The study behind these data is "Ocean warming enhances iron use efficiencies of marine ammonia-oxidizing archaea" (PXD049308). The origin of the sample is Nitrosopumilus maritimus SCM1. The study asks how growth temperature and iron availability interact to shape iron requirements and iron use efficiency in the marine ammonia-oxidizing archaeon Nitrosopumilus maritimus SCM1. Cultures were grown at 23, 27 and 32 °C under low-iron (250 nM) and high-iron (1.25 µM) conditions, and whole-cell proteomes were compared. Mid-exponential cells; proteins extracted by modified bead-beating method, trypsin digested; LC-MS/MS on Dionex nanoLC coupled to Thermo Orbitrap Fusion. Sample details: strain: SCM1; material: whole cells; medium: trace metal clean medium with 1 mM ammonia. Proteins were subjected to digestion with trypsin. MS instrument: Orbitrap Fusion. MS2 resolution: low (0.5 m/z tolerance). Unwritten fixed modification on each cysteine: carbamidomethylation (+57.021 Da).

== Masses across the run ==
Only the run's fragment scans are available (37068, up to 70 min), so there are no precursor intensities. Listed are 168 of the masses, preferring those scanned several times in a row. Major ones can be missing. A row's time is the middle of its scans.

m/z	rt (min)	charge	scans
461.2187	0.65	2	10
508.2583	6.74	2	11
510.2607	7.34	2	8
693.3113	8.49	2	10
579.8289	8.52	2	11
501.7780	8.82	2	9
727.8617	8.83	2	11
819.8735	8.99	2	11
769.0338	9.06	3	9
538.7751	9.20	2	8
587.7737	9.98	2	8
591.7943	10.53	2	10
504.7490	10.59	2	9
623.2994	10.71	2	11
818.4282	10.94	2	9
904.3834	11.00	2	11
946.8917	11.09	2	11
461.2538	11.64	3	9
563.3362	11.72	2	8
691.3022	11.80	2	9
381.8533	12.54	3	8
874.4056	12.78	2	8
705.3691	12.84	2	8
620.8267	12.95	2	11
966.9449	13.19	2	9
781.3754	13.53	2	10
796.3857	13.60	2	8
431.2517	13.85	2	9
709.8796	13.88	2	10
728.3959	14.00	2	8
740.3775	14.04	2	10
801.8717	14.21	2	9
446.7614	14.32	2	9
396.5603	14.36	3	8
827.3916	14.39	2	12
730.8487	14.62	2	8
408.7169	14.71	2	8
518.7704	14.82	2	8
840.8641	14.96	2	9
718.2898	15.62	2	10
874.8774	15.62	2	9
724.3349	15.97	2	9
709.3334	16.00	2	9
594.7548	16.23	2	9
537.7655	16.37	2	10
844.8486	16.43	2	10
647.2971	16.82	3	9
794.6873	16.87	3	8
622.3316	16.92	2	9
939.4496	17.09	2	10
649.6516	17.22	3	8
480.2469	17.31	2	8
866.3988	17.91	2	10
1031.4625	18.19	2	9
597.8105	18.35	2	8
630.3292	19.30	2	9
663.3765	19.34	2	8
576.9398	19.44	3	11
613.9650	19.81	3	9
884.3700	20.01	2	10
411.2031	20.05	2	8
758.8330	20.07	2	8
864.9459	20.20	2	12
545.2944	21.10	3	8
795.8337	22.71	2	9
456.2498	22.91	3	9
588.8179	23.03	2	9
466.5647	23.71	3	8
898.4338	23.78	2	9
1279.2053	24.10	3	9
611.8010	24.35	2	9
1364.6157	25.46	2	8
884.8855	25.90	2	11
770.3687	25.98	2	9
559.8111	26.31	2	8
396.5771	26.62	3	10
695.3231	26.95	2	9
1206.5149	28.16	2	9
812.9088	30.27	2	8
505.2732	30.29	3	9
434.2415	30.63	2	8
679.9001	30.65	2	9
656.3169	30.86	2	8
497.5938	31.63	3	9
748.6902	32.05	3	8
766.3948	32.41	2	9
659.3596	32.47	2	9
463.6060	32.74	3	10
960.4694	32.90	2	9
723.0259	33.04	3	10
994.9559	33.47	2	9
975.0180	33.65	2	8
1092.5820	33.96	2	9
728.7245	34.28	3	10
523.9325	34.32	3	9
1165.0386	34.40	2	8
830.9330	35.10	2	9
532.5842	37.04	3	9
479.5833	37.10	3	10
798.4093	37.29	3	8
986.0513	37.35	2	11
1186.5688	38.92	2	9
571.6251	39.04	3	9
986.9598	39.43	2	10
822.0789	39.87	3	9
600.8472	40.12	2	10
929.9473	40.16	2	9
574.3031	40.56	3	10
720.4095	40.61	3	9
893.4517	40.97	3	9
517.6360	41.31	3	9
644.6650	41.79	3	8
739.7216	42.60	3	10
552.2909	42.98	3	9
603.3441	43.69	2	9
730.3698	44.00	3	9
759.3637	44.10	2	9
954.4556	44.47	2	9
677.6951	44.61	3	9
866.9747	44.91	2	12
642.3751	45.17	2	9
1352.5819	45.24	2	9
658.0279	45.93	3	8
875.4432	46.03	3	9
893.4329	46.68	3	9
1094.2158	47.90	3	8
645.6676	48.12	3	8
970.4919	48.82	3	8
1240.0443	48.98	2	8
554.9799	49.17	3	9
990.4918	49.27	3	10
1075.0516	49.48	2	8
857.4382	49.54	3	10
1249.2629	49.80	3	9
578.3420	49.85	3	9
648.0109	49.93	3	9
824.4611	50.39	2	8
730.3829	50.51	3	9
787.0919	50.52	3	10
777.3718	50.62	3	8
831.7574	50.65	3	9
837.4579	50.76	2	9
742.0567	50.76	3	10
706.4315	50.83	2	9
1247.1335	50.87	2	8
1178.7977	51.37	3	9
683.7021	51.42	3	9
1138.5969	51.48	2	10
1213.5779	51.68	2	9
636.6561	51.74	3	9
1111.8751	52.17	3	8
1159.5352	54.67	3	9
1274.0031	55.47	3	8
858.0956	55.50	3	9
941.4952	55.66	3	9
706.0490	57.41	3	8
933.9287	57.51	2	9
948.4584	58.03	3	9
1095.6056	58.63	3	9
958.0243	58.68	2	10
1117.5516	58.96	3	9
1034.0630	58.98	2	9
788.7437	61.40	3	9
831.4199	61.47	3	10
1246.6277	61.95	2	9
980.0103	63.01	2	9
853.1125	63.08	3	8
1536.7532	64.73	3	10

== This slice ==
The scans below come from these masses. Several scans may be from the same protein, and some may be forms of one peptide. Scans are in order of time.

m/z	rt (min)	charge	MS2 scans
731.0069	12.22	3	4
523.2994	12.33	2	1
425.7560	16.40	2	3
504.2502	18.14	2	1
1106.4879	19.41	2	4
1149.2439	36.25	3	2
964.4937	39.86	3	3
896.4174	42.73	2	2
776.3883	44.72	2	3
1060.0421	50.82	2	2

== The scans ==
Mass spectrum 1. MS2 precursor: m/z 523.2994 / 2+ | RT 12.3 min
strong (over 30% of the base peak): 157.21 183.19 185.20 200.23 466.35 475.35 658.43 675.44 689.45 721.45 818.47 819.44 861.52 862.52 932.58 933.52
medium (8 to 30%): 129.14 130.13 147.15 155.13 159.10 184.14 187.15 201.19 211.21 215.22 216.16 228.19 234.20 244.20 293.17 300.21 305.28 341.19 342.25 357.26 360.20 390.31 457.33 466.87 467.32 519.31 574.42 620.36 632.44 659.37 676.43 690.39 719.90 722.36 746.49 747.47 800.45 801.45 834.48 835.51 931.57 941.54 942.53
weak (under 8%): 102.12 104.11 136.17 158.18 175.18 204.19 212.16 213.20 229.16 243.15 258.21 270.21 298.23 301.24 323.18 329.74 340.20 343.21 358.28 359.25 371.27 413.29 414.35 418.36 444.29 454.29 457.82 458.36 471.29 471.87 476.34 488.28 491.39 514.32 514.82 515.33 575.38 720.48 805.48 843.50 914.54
Sequence: IADATVGLTGK (almost certain)
Explained peaks: 147.15 [y1+] | 204.19 [y2+] | 305.28 [y3+] | 418.36 [y4+] | 475.35 [y5+] | 574.42 [y6+] | 675.44 [y7+] | 746.49 [y8+] | 861.52 [y9+] | 932.58 [y10+] | 466.87 [y10++] | 185.20 [b2+] | 300.21 [b3+] | 371.27 [b4+] | 129.14 [y1-H2O+] | 187.15 [y2-NH3+] | 457.33 [y5-H2O+] | 843.50 [y9-H2O+] | 914.54 [y10-H2O+] | 454.29 [b5-H2O+] | 157.21 [a2+] | 444.29 [a5+] | 514.32 [prec-H2O++] | 476.34 [y5+ M+1] | 575.38 [y6+ M+1] | 676.43 [y7+ M+1] | 747.47 [y8+ M+1] | 862.52 [y9+ M+1] | 933.52 [y10+ M+1]

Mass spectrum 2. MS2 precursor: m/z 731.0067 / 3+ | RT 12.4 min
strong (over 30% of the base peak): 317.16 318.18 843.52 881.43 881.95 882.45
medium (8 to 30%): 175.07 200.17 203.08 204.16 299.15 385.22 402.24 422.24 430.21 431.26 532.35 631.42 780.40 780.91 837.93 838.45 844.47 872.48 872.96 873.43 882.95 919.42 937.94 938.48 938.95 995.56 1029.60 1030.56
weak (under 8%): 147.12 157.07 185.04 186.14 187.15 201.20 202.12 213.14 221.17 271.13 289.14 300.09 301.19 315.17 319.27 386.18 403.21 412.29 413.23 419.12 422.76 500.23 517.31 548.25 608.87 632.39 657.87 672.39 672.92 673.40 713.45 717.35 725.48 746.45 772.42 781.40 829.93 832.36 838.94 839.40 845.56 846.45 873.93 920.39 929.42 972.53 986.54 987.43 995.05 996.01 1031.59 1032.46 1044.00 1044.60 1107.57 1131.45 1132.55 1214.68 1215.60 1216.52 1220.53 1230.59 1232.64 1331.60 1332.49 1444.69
Sequence: DSNISDTDEGKGEPDVTINGK (almost certain)
Explained peaks: 147.12 [y1+] | 204.16 [y2+] | 318.18 [y3+] | 431.26 [y4+] | 532.35 [y5+] | 631.42 [y6+] | 746.45 [y7+] | 843.52 [y8+] | 422.24 [y8++] | 972.53 [y9+] | 1029.60 [y10+] | 1214.68 [y12+] | 672.39 [y13++] | 780.40 [y15++] | 837.93 [y16++] | 203.08 [b2+] | 317.16 [b3+] | 430.21 [b4+] | 517.31 [b5+] | 301.19 [y3-NH3+] | 299.15 [b3-H2O+] | 412.29 [b4-H2O+] | 500.23 [b5-NH3+] | 1331.60 [b13-NH3+] | 175.07 [a2+] | 289.14 [a3+] | 402.24 [a4+] | 844.47 [y8+ M+1] | 1030.56 [y10+ M+1] | 1332.49 [b13-NH3+ M+1]

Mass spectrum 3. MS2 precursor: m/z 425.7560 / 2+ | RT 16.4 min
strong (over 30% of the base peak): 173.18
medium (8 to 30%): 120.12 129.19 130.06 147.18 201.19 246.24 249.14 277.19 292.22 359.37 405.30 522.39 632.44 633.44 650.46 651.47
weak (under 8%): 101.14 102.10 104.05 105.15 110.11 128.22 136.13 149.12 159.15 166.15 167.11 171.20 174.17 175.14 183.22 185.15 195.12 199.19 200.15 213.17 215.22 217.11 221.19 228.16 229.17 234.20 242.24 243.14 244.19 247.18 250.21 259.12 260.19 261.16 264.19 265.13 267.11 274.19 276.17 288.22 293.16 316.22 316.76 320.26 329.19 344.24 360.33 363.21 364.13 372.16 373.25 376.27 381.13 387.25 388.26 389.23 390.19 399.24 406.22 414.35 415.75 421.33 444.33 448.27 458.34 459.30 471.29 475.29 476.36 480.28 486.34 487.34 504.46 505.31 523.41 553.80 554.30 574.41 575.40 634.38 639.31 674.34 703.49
Sequence: SIQYLVK (almost certain)
Explained peaks: 147.18 [y1+] | 246.24 [y2+] | 359.37 [y3+] | 522.39 [y4+] | 650.46 [y5+] | 201.19 [b2+] | 329.19 [b3+] | 129.19 [y1-H2O+] | 632.44 [y5-H2O+] | 633.44 [y5-NH3+] | 475.29 [b4-NH3+] | 173.18 [a2+] | 136.13 [Y immonium] | 523.41 [y4+ M+1] | 634.38 [y5-NH3+ M+1] | 651.47 [y5+ M+1]

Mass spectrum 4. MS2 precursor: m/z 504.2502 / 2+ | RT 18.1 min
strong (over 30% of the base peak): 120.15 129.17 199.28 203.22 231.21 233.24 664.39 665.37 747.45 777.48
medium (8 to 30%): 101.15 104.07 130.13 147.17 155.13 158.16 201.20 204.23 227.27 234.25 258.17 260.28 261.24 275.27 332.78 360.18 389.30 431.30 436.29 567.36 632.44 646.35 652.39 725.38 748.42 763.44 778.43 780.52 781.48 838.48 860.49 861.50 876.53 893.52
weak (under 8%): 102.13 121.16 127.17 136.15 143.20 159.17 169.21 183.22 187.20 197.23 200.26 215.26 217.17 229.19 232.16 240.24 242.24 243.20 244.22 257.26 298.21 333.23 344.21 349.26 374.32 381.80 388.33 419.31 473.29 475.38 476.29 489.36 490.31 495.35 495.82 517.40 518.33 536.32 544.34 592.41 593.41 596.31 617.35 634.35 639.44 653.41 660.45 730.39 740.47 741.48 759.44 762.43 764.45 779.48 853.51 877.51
Sequence: MVLPMSDSK (almost certain)
Explained peaks: 147.17 [y1+] | 234.25 [y2+] | 349.26 [y3+] | 436.29 [y4+] | 567.36 [y5+] | 664.39 [y6+] | 332.78 [y6++] | 777.48 [y7+] | 389.30 [y7++] | 876.53 [y8+] | 231.21 [b2+] | 344.21 [b3+] | 129.17 [y1-H2O+] | 217.17 [y2-NH3+] | 646.35 [y6-H2O+] | 759.44 [y7-H2O+] | 203.22 [a2+] | 544.34 [a5+] | 665.37 [y6+ M+1] | 778.43 [y7+ M+1] | 877.51 [y8+ M+1]

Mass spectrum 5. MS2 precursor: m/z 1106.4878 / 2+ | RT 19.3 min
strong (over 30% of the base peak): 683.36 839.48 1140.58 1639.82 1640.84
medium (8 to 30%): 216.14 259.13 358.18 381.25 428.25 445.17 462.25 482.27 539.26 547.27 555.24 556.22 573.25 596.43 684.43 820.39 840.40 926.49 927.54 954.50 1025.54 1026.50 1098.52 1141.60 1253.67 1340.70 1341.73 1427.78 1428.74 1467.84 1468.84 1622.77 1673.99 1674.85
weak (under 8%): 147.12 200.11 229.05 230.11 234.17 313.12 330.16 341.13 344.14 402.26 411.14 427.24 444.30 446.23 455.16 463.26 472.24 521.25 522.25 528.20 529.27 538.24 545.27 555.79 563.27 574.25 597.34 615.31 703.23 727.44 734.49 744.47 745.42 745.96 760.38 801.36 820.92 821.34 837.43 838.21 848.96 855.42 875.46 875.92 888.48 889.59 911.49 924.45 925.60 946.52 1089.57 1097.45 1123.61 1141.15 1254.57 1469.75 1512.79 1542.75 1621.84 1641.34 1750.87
Sequence: TNNDQPDSSIDADGVSNTFSK (almost certain)
Explained peaks: 147.12 [y1+] | 234.17 [y2+] | 381.25 [y3+] | 482.27 [y4+] | 596.43 [y5+] | 683.36 [y6+] | 839.48 [y8+] | 954.50 [y9+] | 1025.54 [y10+] | 1140.58 [y11+] | 1253.67 [y12+] | 1340.70 [y13+] | 1427.78 [y14+] | 1542.75 [y15+] | 1639.82 [y16+] | 820.39 [y16++] | 216.14 [b2+] | 330.16 [b3+] | 445.17 [b4+] | 573.25 [b5+] | 1123.61 [y11-NH3+] | 1621.84 [y16-H2O+] | 1622.77 [y16-NH3+] | 1750.87 [y17-NH3+] | 313.12 [b3-NH3+] | 427.24 [b4-H2O+] | 428.25 [b4-NH3+] | 555.24 [b5-H2O+] | 556.22 [b5-NH3+] | 855.42 [b8-NH3+] | 1512.79 [b15-NH3+] | 545.27 [a5+] | 446.23 [b4+ M+1] | 574.25 [b5+ M+1] | 597.34 [y5+ M+1] | 684.43 [y6+ M+1] | 840.40 [y8+ M+1] | 1026.50 [y10+ M+1] | 1254.57 [y12+ M+1] | 1341.73 [y13+ M+1] | 1428.74 [y14+ M+1] | 1640.84 [y16+ M+1]

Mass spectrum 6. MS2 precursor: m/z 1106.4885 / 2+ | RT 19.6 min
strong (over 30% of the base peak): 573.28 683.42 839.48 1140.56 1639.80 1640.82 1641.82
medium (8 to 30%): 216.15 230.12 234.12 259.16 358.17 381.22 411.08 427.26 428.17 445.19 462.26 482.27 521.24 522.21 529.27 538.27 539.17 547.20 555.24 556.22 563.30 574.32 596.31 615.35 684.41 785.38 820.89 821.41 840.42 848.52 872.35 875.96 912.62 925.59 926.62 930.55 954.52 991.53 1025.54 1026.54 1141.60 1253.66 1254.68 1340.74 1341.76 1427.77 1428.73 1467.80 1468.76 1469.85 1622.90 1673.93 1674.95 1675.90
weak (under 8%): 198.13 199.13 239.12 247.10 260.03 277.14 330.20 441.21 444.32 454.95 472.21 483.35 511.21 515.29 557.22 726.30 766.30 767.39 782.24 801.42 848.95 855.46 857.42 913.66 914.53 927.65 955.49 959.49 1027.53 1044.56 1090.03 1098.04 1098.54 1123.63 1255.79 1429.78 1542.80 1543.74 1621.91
Same precursor as scan 5 and at about the same time. Shared peaks include scan 5's y9+, y10+, y11+, y12+, y13+, y14+, y15+ and y16+.
Sequence: TNNDQPDSSIDADGVSNTFSK (almost certain)
Explained peaks: 234.12 [y2+] | 381.22 [y3+] | 482.27 [y4+] | 596.31 [y5+] | 683.42 [y6+] | 839.48 [y8+] | 954.52 [y9+] | 1025.54 [y10+] | 1140.56 [y11+] | 1253.66 [y12+] | 1340.74 [y13+] | 1427.77 [y14+] | 1542.80 [y15+] | 1639.80 [y16+] | 216.15 [b2+] | 330.20 [b3+] | 445.19 [b4+] | 573.28 [b5+] | 785.38 [b7+] | 872.35 [b8+] | 959.49 [b9+] | 821.41 [y8-H2O+] | 1123.63 [y11-NH3+] | 1621.91 [y16-H2O+] | 198.13 [b2-H2O+] | 427.26 [b4-H2O+] | 428.17 [b4-NH3+] | 555.24 [b5-H2O+] | 556.22 [b5-NH3+] | 855.46 [b8-NH3+] | 1044.56 [a10+] | 483.35 [y4+ M+1] | 557.22 [b5-NH3+ M+1] | 574.32 [b5+ M+1] | 684.41 [y6+ M+1] | 840.42 [y8+ M+1] | 955.49 [y9+ M+1] | 1026.54 [y10+ M+1] | 1141.60 [y11+ M+1] | 1254.68 [y12+ M+1] | 1341.76 [y13+ M+1] | 1428.73 [y14+ M+1] | 1543.74 [y15+ M+1]

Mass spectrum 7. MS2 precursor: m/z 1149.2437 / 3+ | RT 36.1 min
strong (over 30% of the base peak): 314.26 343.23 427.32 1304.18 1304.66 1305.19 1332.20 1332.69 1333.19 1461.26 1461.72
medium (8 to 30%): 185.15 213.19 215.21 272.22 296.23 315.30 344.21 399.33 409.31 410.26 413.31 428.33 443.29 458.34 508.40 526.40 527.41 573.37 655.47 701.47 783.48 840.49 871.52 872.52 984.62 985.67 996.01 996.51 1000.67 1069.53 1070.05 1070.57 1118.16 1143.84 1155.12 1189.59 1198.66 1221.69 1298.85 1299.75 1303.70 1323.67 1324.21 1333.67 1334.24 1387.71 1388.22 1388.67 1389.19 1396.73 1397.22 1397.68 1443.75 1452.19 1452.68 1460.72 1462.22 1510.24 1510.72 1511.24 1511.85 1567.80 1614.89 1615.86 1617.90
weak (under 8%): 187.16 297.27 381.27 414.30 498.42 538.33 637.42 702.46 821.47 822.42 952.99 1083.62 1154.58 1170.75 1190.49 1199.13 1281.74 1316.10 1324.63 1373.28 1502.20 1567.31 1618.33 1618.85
Sequence: IVTLVEQGPNSGIFSSSDSNDQSVIGIKDDAPR (almost certain)
Explained peaks: 272.22 [y2+] | 343.23 [y3+] | 458.34 [y4+] | 573.37 [y5+] | 701.47 [y6+] | 871.52 [y8+] | 984.62 [y9+] | 1083.62 [y10+] | 1170.75 [y11+] | 1298.85 [y12+] | 1614.89 [y15+] | 996.01 [y19++] | 1069.53 [y20++] | 1154.58 [y22++] | 1303.70 [y25++] | 1332.20 [y26++] | 1460.72 [y28++] | 1510.24 [y29++] | 213.19 [b2+] | 314.26 [b3+] | 427.32 [b4+] | 526.40 [b5+] | 655.47 [b6+] | 783.48 [b7+] | 840.49 [b8+] | 1373.28 [b27++] | 1281.74 [y12-NH3+] | 296.23 [b3-H2O+] | 409.31 [b4-H2O+] | 508.40 [b5-H2O+] | 637.42 [b6-H2O+] | 822.42 [b8-H2O+] | 185.15 [a2+] | 399.33 [a4+] | 498.42 [a5+] | 428.33 [b4+ M+1] | 702.46 [y6+ M+1] | 872.52 [y8+ M+1] | 1299.75 [y12+ M+1] | 1615.86 [y15+ M+1]

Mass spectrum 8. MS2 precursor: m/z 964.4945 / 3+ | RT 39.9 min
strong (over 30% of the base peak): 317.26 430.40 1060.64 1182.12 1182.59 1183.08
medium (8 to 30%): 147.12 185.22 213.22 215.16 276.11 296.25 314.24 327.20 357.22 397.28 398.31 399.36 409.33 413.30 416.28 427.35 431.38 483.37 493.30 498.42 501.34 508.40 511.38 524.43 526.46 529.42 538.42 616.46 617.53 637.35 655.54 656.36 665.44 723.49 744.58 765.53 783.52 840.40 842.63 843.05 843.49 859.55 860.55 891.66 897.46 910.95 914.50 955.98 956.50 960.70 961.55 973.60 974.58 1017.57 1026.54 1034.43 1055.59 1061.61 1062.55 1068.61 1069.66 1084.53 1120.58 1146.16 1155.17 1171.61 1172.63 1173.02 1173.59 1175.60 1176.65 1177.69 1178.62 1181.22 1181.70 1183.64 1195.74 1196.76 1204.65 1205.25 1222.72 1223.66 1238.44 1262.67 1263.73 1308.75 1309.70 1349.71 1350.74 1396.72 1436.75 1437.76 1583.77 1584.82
Relative to scan 7, the neutral mass is about 554.25 Da lighter. Recurring here: that scan's b2+, b3+, b4+, b5+, b6+ and b7+. Shifted by that mass: scan 7's y6+ to 147.12 (y1+ here), y8+ to 317.26 (y3+ here), y9+ to 430.40 (y4+ here), y10+ to 529.42 (y5+ here), y11+ to 616.46 (y6+ here).
Sequence: IVTLVEQGPNSGIFSSSDSNDQSVIGIK (almost certain)
Explained peaks: 147.12 [y1+] | 317.26 [y3+] | 430.40 [y4+] | 529.42 [y5+] | 616.46 [y6+] | 744.58 [y7+] | 859.55 [y8+] | 973.60 [y9+] | 1060.64 [y10+] | 1175.60 [y11+] | 1262.67 [y12+] | 1349.71 [y13+] | 1436.75 [y14+] | 1583.77 [y15+] | 1026.54 [y20++] | 213.22 [b2+] | 314.24 [b3+] | 427.35 [b4+] | 526.46 [b5+] | 655.54 [b6+] | 783.52 [b7+] | 1195.74 [b12+] | 1308.75 [b13+] | 1182.12 [b23++] | 413.30 [y4-NH3+] | 511.38 [y5-H2O+] | 296.25 [b3-H2O+] | 409.33 [b4-H2O+] | 508.40 [b5-H2O+] | 765.53 [b7-H2O+] | 185.22 [a2+] | 498.42 [a5+] | 431.38 [y4+ M+1] | 617.53 [y6+ M+1] | 860.55 [y8+ M+1] | 974.58 [y9+ M+1] | 1061.61 [y10+ M+1] | 1176.65 [y11+ M+1] | 1196.76 [b12+ M+1] | 1263.73 [y12+ M+1] | 1309.70 [b13+ M+1] | 1350.74 [y13+ M+1] | 1437.76 [y14+ M+1] | 1584.82 [y15+ M+1]

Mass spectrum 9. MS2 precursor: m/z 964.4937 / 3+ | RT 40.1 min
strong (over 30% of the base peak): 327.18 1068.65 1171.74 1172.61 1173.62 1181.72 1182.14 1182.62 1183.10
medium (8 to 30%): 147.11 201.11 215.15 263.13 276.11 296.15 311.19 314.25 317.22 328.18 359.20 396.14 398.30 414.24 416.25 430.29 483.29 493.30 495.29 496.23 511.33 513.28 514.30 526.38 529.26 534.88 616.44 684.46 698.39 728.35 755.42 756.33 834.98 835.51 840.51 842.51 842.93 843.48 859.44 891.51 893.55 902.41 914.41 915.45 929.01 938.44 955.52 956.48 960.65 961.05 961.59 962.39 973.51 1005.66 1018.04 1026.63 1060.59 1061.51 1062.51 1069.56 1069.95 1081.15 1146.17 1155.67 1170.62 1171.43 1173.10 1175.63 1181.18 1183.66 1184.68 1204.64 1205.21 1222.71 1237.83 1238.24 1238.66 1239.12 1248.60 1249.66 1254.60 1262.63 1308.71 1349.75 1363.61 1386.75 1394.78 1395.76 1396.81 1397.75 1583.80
Same precursor as scan 8 and at about the same time. Recurring here: scan 8's y8+, y9+, y10+, y11+, y12+, y13+, y15+ and y20++.
Sequence: IVTLVEQGPNSGIFSSSDSNDQSVIGIK (highly likely)
Explained peaks: 147.11 [y1+] | 317.22 [y3+] | 430.29 [y4+] | 529.26 [y5+] | 616.44 [y6+] | 859.44 [y8+] | 973.51 [y9+] | 1060.59 [y10+] | 1175.63 [y11+] | 1262.63 [y12+] | 1349.75 [y13+] | 1583.80 [y15+] | 1026.63 [y20++] | 314.25 [b3+] | 526.38 [b5+] | 840.51 [b8+] | 1308.71 [b13+] | 728.35 [b14++] | 1182.14 [b23++] | 511.33 [y5-H2O+] | 842.51 [y8-NH3+] | 955.52 [y9-H2O+] | 296.15 [b3-H2O+] | 956.48 [y9-H2O+ M+1]

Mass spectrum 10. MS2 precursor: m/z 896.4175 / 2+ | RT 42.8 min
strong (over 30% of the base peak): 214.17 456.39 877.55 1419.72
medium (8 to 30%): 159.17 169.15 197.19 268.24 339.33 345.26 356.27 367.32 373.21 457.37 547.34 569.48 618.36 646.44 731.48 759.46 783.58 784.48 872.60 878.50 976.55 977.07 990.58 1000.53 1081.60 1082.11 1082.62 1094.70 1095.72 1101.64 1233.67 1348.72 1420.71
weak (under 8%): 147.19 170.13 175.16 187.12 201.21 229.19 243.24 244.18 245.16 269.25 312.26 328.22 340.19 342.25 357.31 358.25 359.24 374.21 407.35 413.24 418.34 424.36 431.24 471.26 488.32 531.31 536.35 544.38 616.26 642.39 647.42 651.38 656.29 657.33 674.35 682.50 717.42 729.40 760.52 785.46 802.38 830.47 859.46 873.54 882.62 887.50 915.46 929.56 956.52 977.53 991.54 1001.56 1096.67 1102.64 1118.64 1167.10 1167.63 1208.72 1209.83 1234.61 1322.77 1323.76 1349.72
Sequence: WWADDQIPEDEFLK (almost certain)
Explained peaks: 147.19 [y1+] | 407.35 [y3+] | 536.35 [y4+] | 651.38 [y5+] | 877.55 [y7+] | 990.58 [y8+] | 1118.64 [y9+] | 1233.67 [y10+] | 1348.72 [y11+] | 1419.72 [y12+] | 373.21 [b2+] | 674.35 [b5+] | 802.38 [b6+] | 915.46 [b7+] | 243.24 [y2-NH3+] | 859.46 [y7-H2O+] | 1101.64 [y9-NH3+] | 656.29 [b5-H2O+] | 784.48 [b6-H2O+] | 345.26 [a2+] | 531.31 [a4+] | 374.21 [b2+ M+1] | 878.50 [y7+ M+1] | 991.54 [y8+ M+1] | 1102.64 [y9-NH3+ M+1] | 1234.61 [y10+ M+1] | 1349.72 [y11+ M+1] | 1420.71 [y12+ M+1]

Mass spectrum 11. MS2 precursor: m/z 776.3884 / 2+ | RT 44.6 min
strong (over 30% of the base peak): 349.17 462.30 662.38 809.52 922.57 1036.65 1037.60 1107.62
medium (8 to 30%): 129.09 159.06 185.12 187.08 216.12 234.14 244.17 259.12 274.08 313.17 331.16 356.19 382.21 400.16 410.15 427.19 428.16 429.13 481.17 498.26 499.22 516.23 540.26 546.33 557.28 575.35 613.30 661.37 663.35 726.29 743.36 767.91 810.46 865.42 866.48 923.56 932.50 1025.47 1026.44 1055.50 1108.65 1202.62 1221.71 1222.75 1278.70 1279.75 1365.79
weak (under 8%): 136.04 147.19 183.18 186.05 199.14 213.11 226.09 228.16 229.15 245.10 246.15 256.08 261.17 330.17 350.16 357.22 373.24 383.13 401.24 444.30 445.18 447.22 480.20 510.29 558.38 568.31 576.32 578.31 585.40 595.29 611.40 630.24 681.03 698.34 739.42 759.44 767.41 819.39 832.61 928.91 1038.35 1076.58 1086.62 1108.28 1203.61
Sequence: DASGNANIFSLLDSK (almost certain)
Explained peaks: 147.19 [y1+] | 234.14 [y2+] | 349.17 [y3+] | 462.30 [y4+] | 575.35 [y5+] | 662.38 [y6+] | 809.52 [y7+] | 922.57 [y8+] | 1036.65 [y9+] | 1107.62 [y10+] | 1221.71 [y11+] | 611.40 [y11++] | 1278.70 [y12+] | 1365.79 [y13+] | 187.08 [b2+] | 274.08 [b3+] | 331.16 [b4+] | 445.18 [b5+] | 516.23 [b6+] | 630.24 [b7+] | 743.36 [b8+] | 129.09 [y1-H2O+] | 216.12 [y2-H2O+] | 444.30 [y4-H2O+] | 557.28 [y5-H2O+] | 256.08 [b3-H2O+] | 313.17 [b4-H2O+] | 427.19 [b5-H2O+] | 428.16 [b5-NH3+] | 498.26 [b6-H2O+] | 499.22 [b6-NH3+] | 613.30 [b7-NH3+] | 726.29 [b8-NH3+] | 159.06 [a2+] | 246.15 [a3+] | 767.41 [prec-H2O++] | 350.16 [y3+ M+1] | 576.32 [y5+ M+1] | 663.35 [y6+ M+1] | 810.46 [y7+ M+1] | 923.56 [y8+ M+1] | 1037.60 [y9+ M+1] | 1222.75 [y11+ M+1] | 1279.75 [y12+ M+1]

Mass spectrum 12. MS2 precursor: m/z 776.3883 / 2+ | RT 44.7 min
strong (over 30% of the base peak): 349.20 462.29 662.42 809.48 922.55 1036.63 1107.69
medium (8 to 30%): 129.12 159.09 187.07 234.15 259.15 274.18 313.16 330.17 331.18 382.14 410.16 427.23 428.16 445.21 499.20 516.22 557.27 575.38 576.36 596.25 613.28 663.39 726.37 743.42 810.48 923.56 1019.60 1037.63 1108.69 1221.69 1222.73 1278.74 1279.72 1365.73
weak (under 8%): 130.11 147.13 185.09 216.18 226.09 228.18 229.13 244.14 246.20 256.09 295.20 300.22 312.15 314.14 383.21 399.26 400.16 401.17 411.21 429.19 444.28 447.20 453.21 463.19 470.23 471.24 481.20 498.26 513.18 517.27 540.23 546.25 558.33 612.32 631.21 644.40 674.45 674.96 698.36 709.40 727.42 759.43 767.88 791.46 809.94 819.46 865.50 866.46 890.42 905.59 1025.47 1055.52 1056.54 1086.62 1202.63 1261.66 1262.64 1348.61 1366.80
Same precursor as scan 11 and at about the same time. Shared peaks include that scan's y6+, y7+, y8+, y9+, y10+, y11+, y12+ and y13+.
Sequence: DASGNANIFSLLDSK (almost certain)
Explained peaks: 147.13 [y1+] | 234.15 [y2+] | 349.20 [y3+] | 462.29 [y4+] | 575.38 [y5+] | 662.42 [y6+] | 809.48 [y7+] | 922.55 [y8+] | 1036.63 [y9+] | 1107.69 [y10+] | 1221.69 [y11+] | 1278.74 [y12+] | 1365.73 [y13+] | 187.07 [b2+] | 274.18 [b3+] | 445.21 [b5+] | 516.22 [b6+] | 743.42 [b8+] | 890.42 [b9+] | 129.12 [y1-H2O+] | 216.18 [y2-H2O+] | 444.28 [y4-H2O+] | 644.40 [y6-H2O+] | 791.46 [y7-H2O+] | 905.59 [y8-NH3+] | 1019.60 [y9-NH3+] | 1261.66 [y12-NH3+] | 1348.61 [y13-NH3+] | 256.09 [b3-H2O+] | 313.16 [b4-H2O+] | 427.23 [b5-H2O+] | 428.16 [b5-NH3+] | 498.26 [b6-H2O+] | 499.20 [b6-NH3+] | 612.32 [b7-H2O+] | 613.28 [b7-NH3+] | 726.37 [b8-NH3+] | 159.09 [a2+] | 246.20 [a3+] | 429.19 [b5-NH3+ M+1] | 463.19 [y4+ M+1] | 517.27 [b6+ M+1] | 576.36 [y5+ M+1] | 663.39 [y6+ M+1] | 727.42 [b8-NH3+ M+1] | 923.56 [y8+ M+1] | 1037.63 [y9+ M+1] | 1108.69 [y10+ M+1] | 1222.73 [y11+ M+1] | 1262.64 [y12-NH3+ M+1] | 1279.72 [y12+ M+1] | 1366.80 [y13+ M+1]

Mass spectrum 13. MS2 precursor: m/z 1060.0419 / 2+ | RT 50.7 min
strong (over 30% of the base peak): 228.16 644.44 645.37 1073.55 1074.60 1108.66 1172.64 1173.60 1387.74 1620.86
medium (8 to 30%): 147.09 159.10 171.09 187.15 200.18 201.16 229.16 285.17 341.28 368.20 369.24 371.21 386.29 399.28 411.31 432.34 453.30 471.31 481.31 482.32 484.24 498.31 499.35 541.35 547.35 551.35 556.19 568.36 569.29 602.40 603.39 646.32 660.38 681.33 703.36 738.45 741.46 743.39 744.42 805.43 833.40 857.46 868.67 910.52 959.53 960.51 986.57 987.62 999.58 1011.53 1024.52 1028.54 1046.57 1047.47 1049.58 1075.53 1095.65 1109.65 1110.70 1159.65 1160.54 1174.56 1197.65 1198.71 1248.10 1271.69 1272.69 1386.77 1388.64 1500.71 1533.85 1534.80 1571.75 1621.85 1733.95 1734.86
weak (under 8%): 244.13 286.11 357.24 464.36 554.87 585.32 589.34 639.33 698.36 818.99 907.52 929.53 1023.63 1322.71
Sequence: NLGTLSFDVVSENVPDWVK (almost certain)
Explained peaks: 147.09 [y1+] | 432.34 [y3+] | 547.35 [y4+] | 644.44 [y5+] | 743.39 [y6+] | 857.46 [y7+] | 986.57 [y8+] | 1073.55 [y9+] | 1172.64 [y10+] | 1271.69 [y11+] | 1386.77 [y12+] | 1533.85 [y13+] | 1620.86 [y14+] | 1733.95 [y15+] | 228.16 [b2+] | 285.17 [b3+] | 386.29 [b4+] | 499.35 [b5+] | 1046.57 [b10+] | 368.20 [b4-H2O+] | 481.31 [b5-H2O+] | 568.36 [b6-H2O+] | 929.53 [b9-H2O+] | 1028.54 [b10-H2O+] | 200.18 [a2+] | 471.31 [a5+] | 159.10 [W immonium] | 645.37 [y5+ M+1] | 987.62 [y8+ M+1] | 1047.47 [b10+ M+1] | 1074.60 [y9+ M+1] | 1173.60 [y10+ M+1] | 1534.80 [y13+ M+1] | 1621.85 [y14+ M+1] | 1734.86 [y15+ M+1]

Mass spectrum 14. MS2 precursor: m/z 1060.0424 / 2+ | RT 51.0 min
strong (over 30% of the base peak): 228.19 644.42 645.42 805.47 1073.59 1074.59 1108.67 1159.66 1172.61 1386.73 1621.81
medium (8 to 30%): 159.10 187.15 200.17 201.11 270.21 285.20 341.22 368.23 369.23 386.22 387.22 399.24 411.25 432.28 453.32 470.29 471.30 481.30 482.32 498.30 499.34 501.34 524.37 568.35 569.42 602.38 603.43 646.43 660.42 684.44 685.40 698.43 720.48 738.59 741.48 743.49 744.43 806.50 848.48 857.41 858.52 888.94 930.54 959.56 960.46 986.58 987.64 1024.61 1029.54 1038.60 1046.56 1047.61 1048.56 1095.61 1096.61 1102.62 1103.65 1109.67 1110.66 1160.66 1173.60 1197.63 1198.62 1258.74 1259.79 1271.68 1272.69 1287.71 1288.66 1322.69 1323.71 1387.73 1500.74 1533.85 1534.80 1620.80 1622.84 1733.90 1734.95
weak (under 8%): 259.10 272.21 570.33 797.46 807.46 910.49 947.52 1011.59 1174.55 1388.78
The same precursor as scan 13 and at about the same time. Recurring here: scan 13's y8+, y9+, y10+, y11+, y12+, y13+, y14+ and y15+.
Sequence: NLGTLSFDVVSENVPDWVK (almost certain)
Explained peaks: 432.28 [y3+] | 644.42 [y5+] | 743.49 [y6+] | 857.41 [y7+] | 986.58 [y8+] | 1073.59 [y9+] | 1172.61 [y10+] | 1271.68 [y11+] | 1386.73 [y12+] | 1533.85 [y13+] | 1620.80 [y14+] | 1733.90 [y15+] | 228.19 [b2+] | 285.20 [b3+] | 386.22 [b4+] | 499.34 [b5+] | 848.48 [b8+] | 947.52 [b9+] | 1046.56 [b10+] | 368.23 [b4-H2O+] | 481.30 [b5-H2O+] | 568.35 [b6-H2O+] | 930.54 [b9-NH3+] | 1029.54 [b10-NH3+] | 200.17 [a2+] | 159.10 [W immonium] | 645.42 [y5+ M+1] | 744.43 [y6+ M+1] | 987.64 [y8+ M+1] | 1047.61 [b10+ M+1] | 1074.59 [y9+ M+1] | 1173.60 [y10+ M+1] | 1387.73 [y12+ M+1] | 1534.80 [y13+ M+1] | 1734.95 [y15+ M+1]

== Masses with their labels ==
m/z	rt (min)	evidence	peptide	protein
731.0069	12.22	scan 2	DSNISDTDEGKGEPDVTINGK	Peptidase (A9A445)
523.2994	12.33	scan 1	IADATVGLTGK	Peptidase (A9A445)
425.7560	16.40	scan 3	SIQYLVK	Peptidase (A9A445)
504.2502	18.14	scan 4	MVLPMSDSK	Peptidase (A9A445)
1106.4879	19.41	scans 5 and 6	TNNDQPDSSIDADGVSNTFSK	Peptidase (A9A445)
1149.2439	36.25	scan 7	IVTLVEQGPNSGIFSSSDSNDQSVIGIKDDAPR	Peptidase (A9A445)
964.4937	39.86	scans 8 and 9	IVTLVEQGPNSGIFSSSDSNDQSVIGIK	Peptidase (A9A445)
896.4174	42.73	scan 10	WWADDQIPEDEFLK	Peptidase (A9A445)
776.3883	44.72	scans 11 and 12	DASGNANIFSLLDSK	Peptidase (A9A445)
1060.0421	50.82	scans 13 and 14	NLGTLSFDVVSENVPDWVK	Peptidase (A9A445)

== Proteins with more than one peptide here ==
- Scans 1, 2, 3, 4, 5, 6, 7, 8, 9, 10, 11, 12, 13 and 14: 10 peptides of Peptidase (Nmar_0333, A9A445). These scans cover residues 36-56, 80-90, 303-356, 841-855, 871-879, 945-963 and 1016-1036 of its 1042 residues.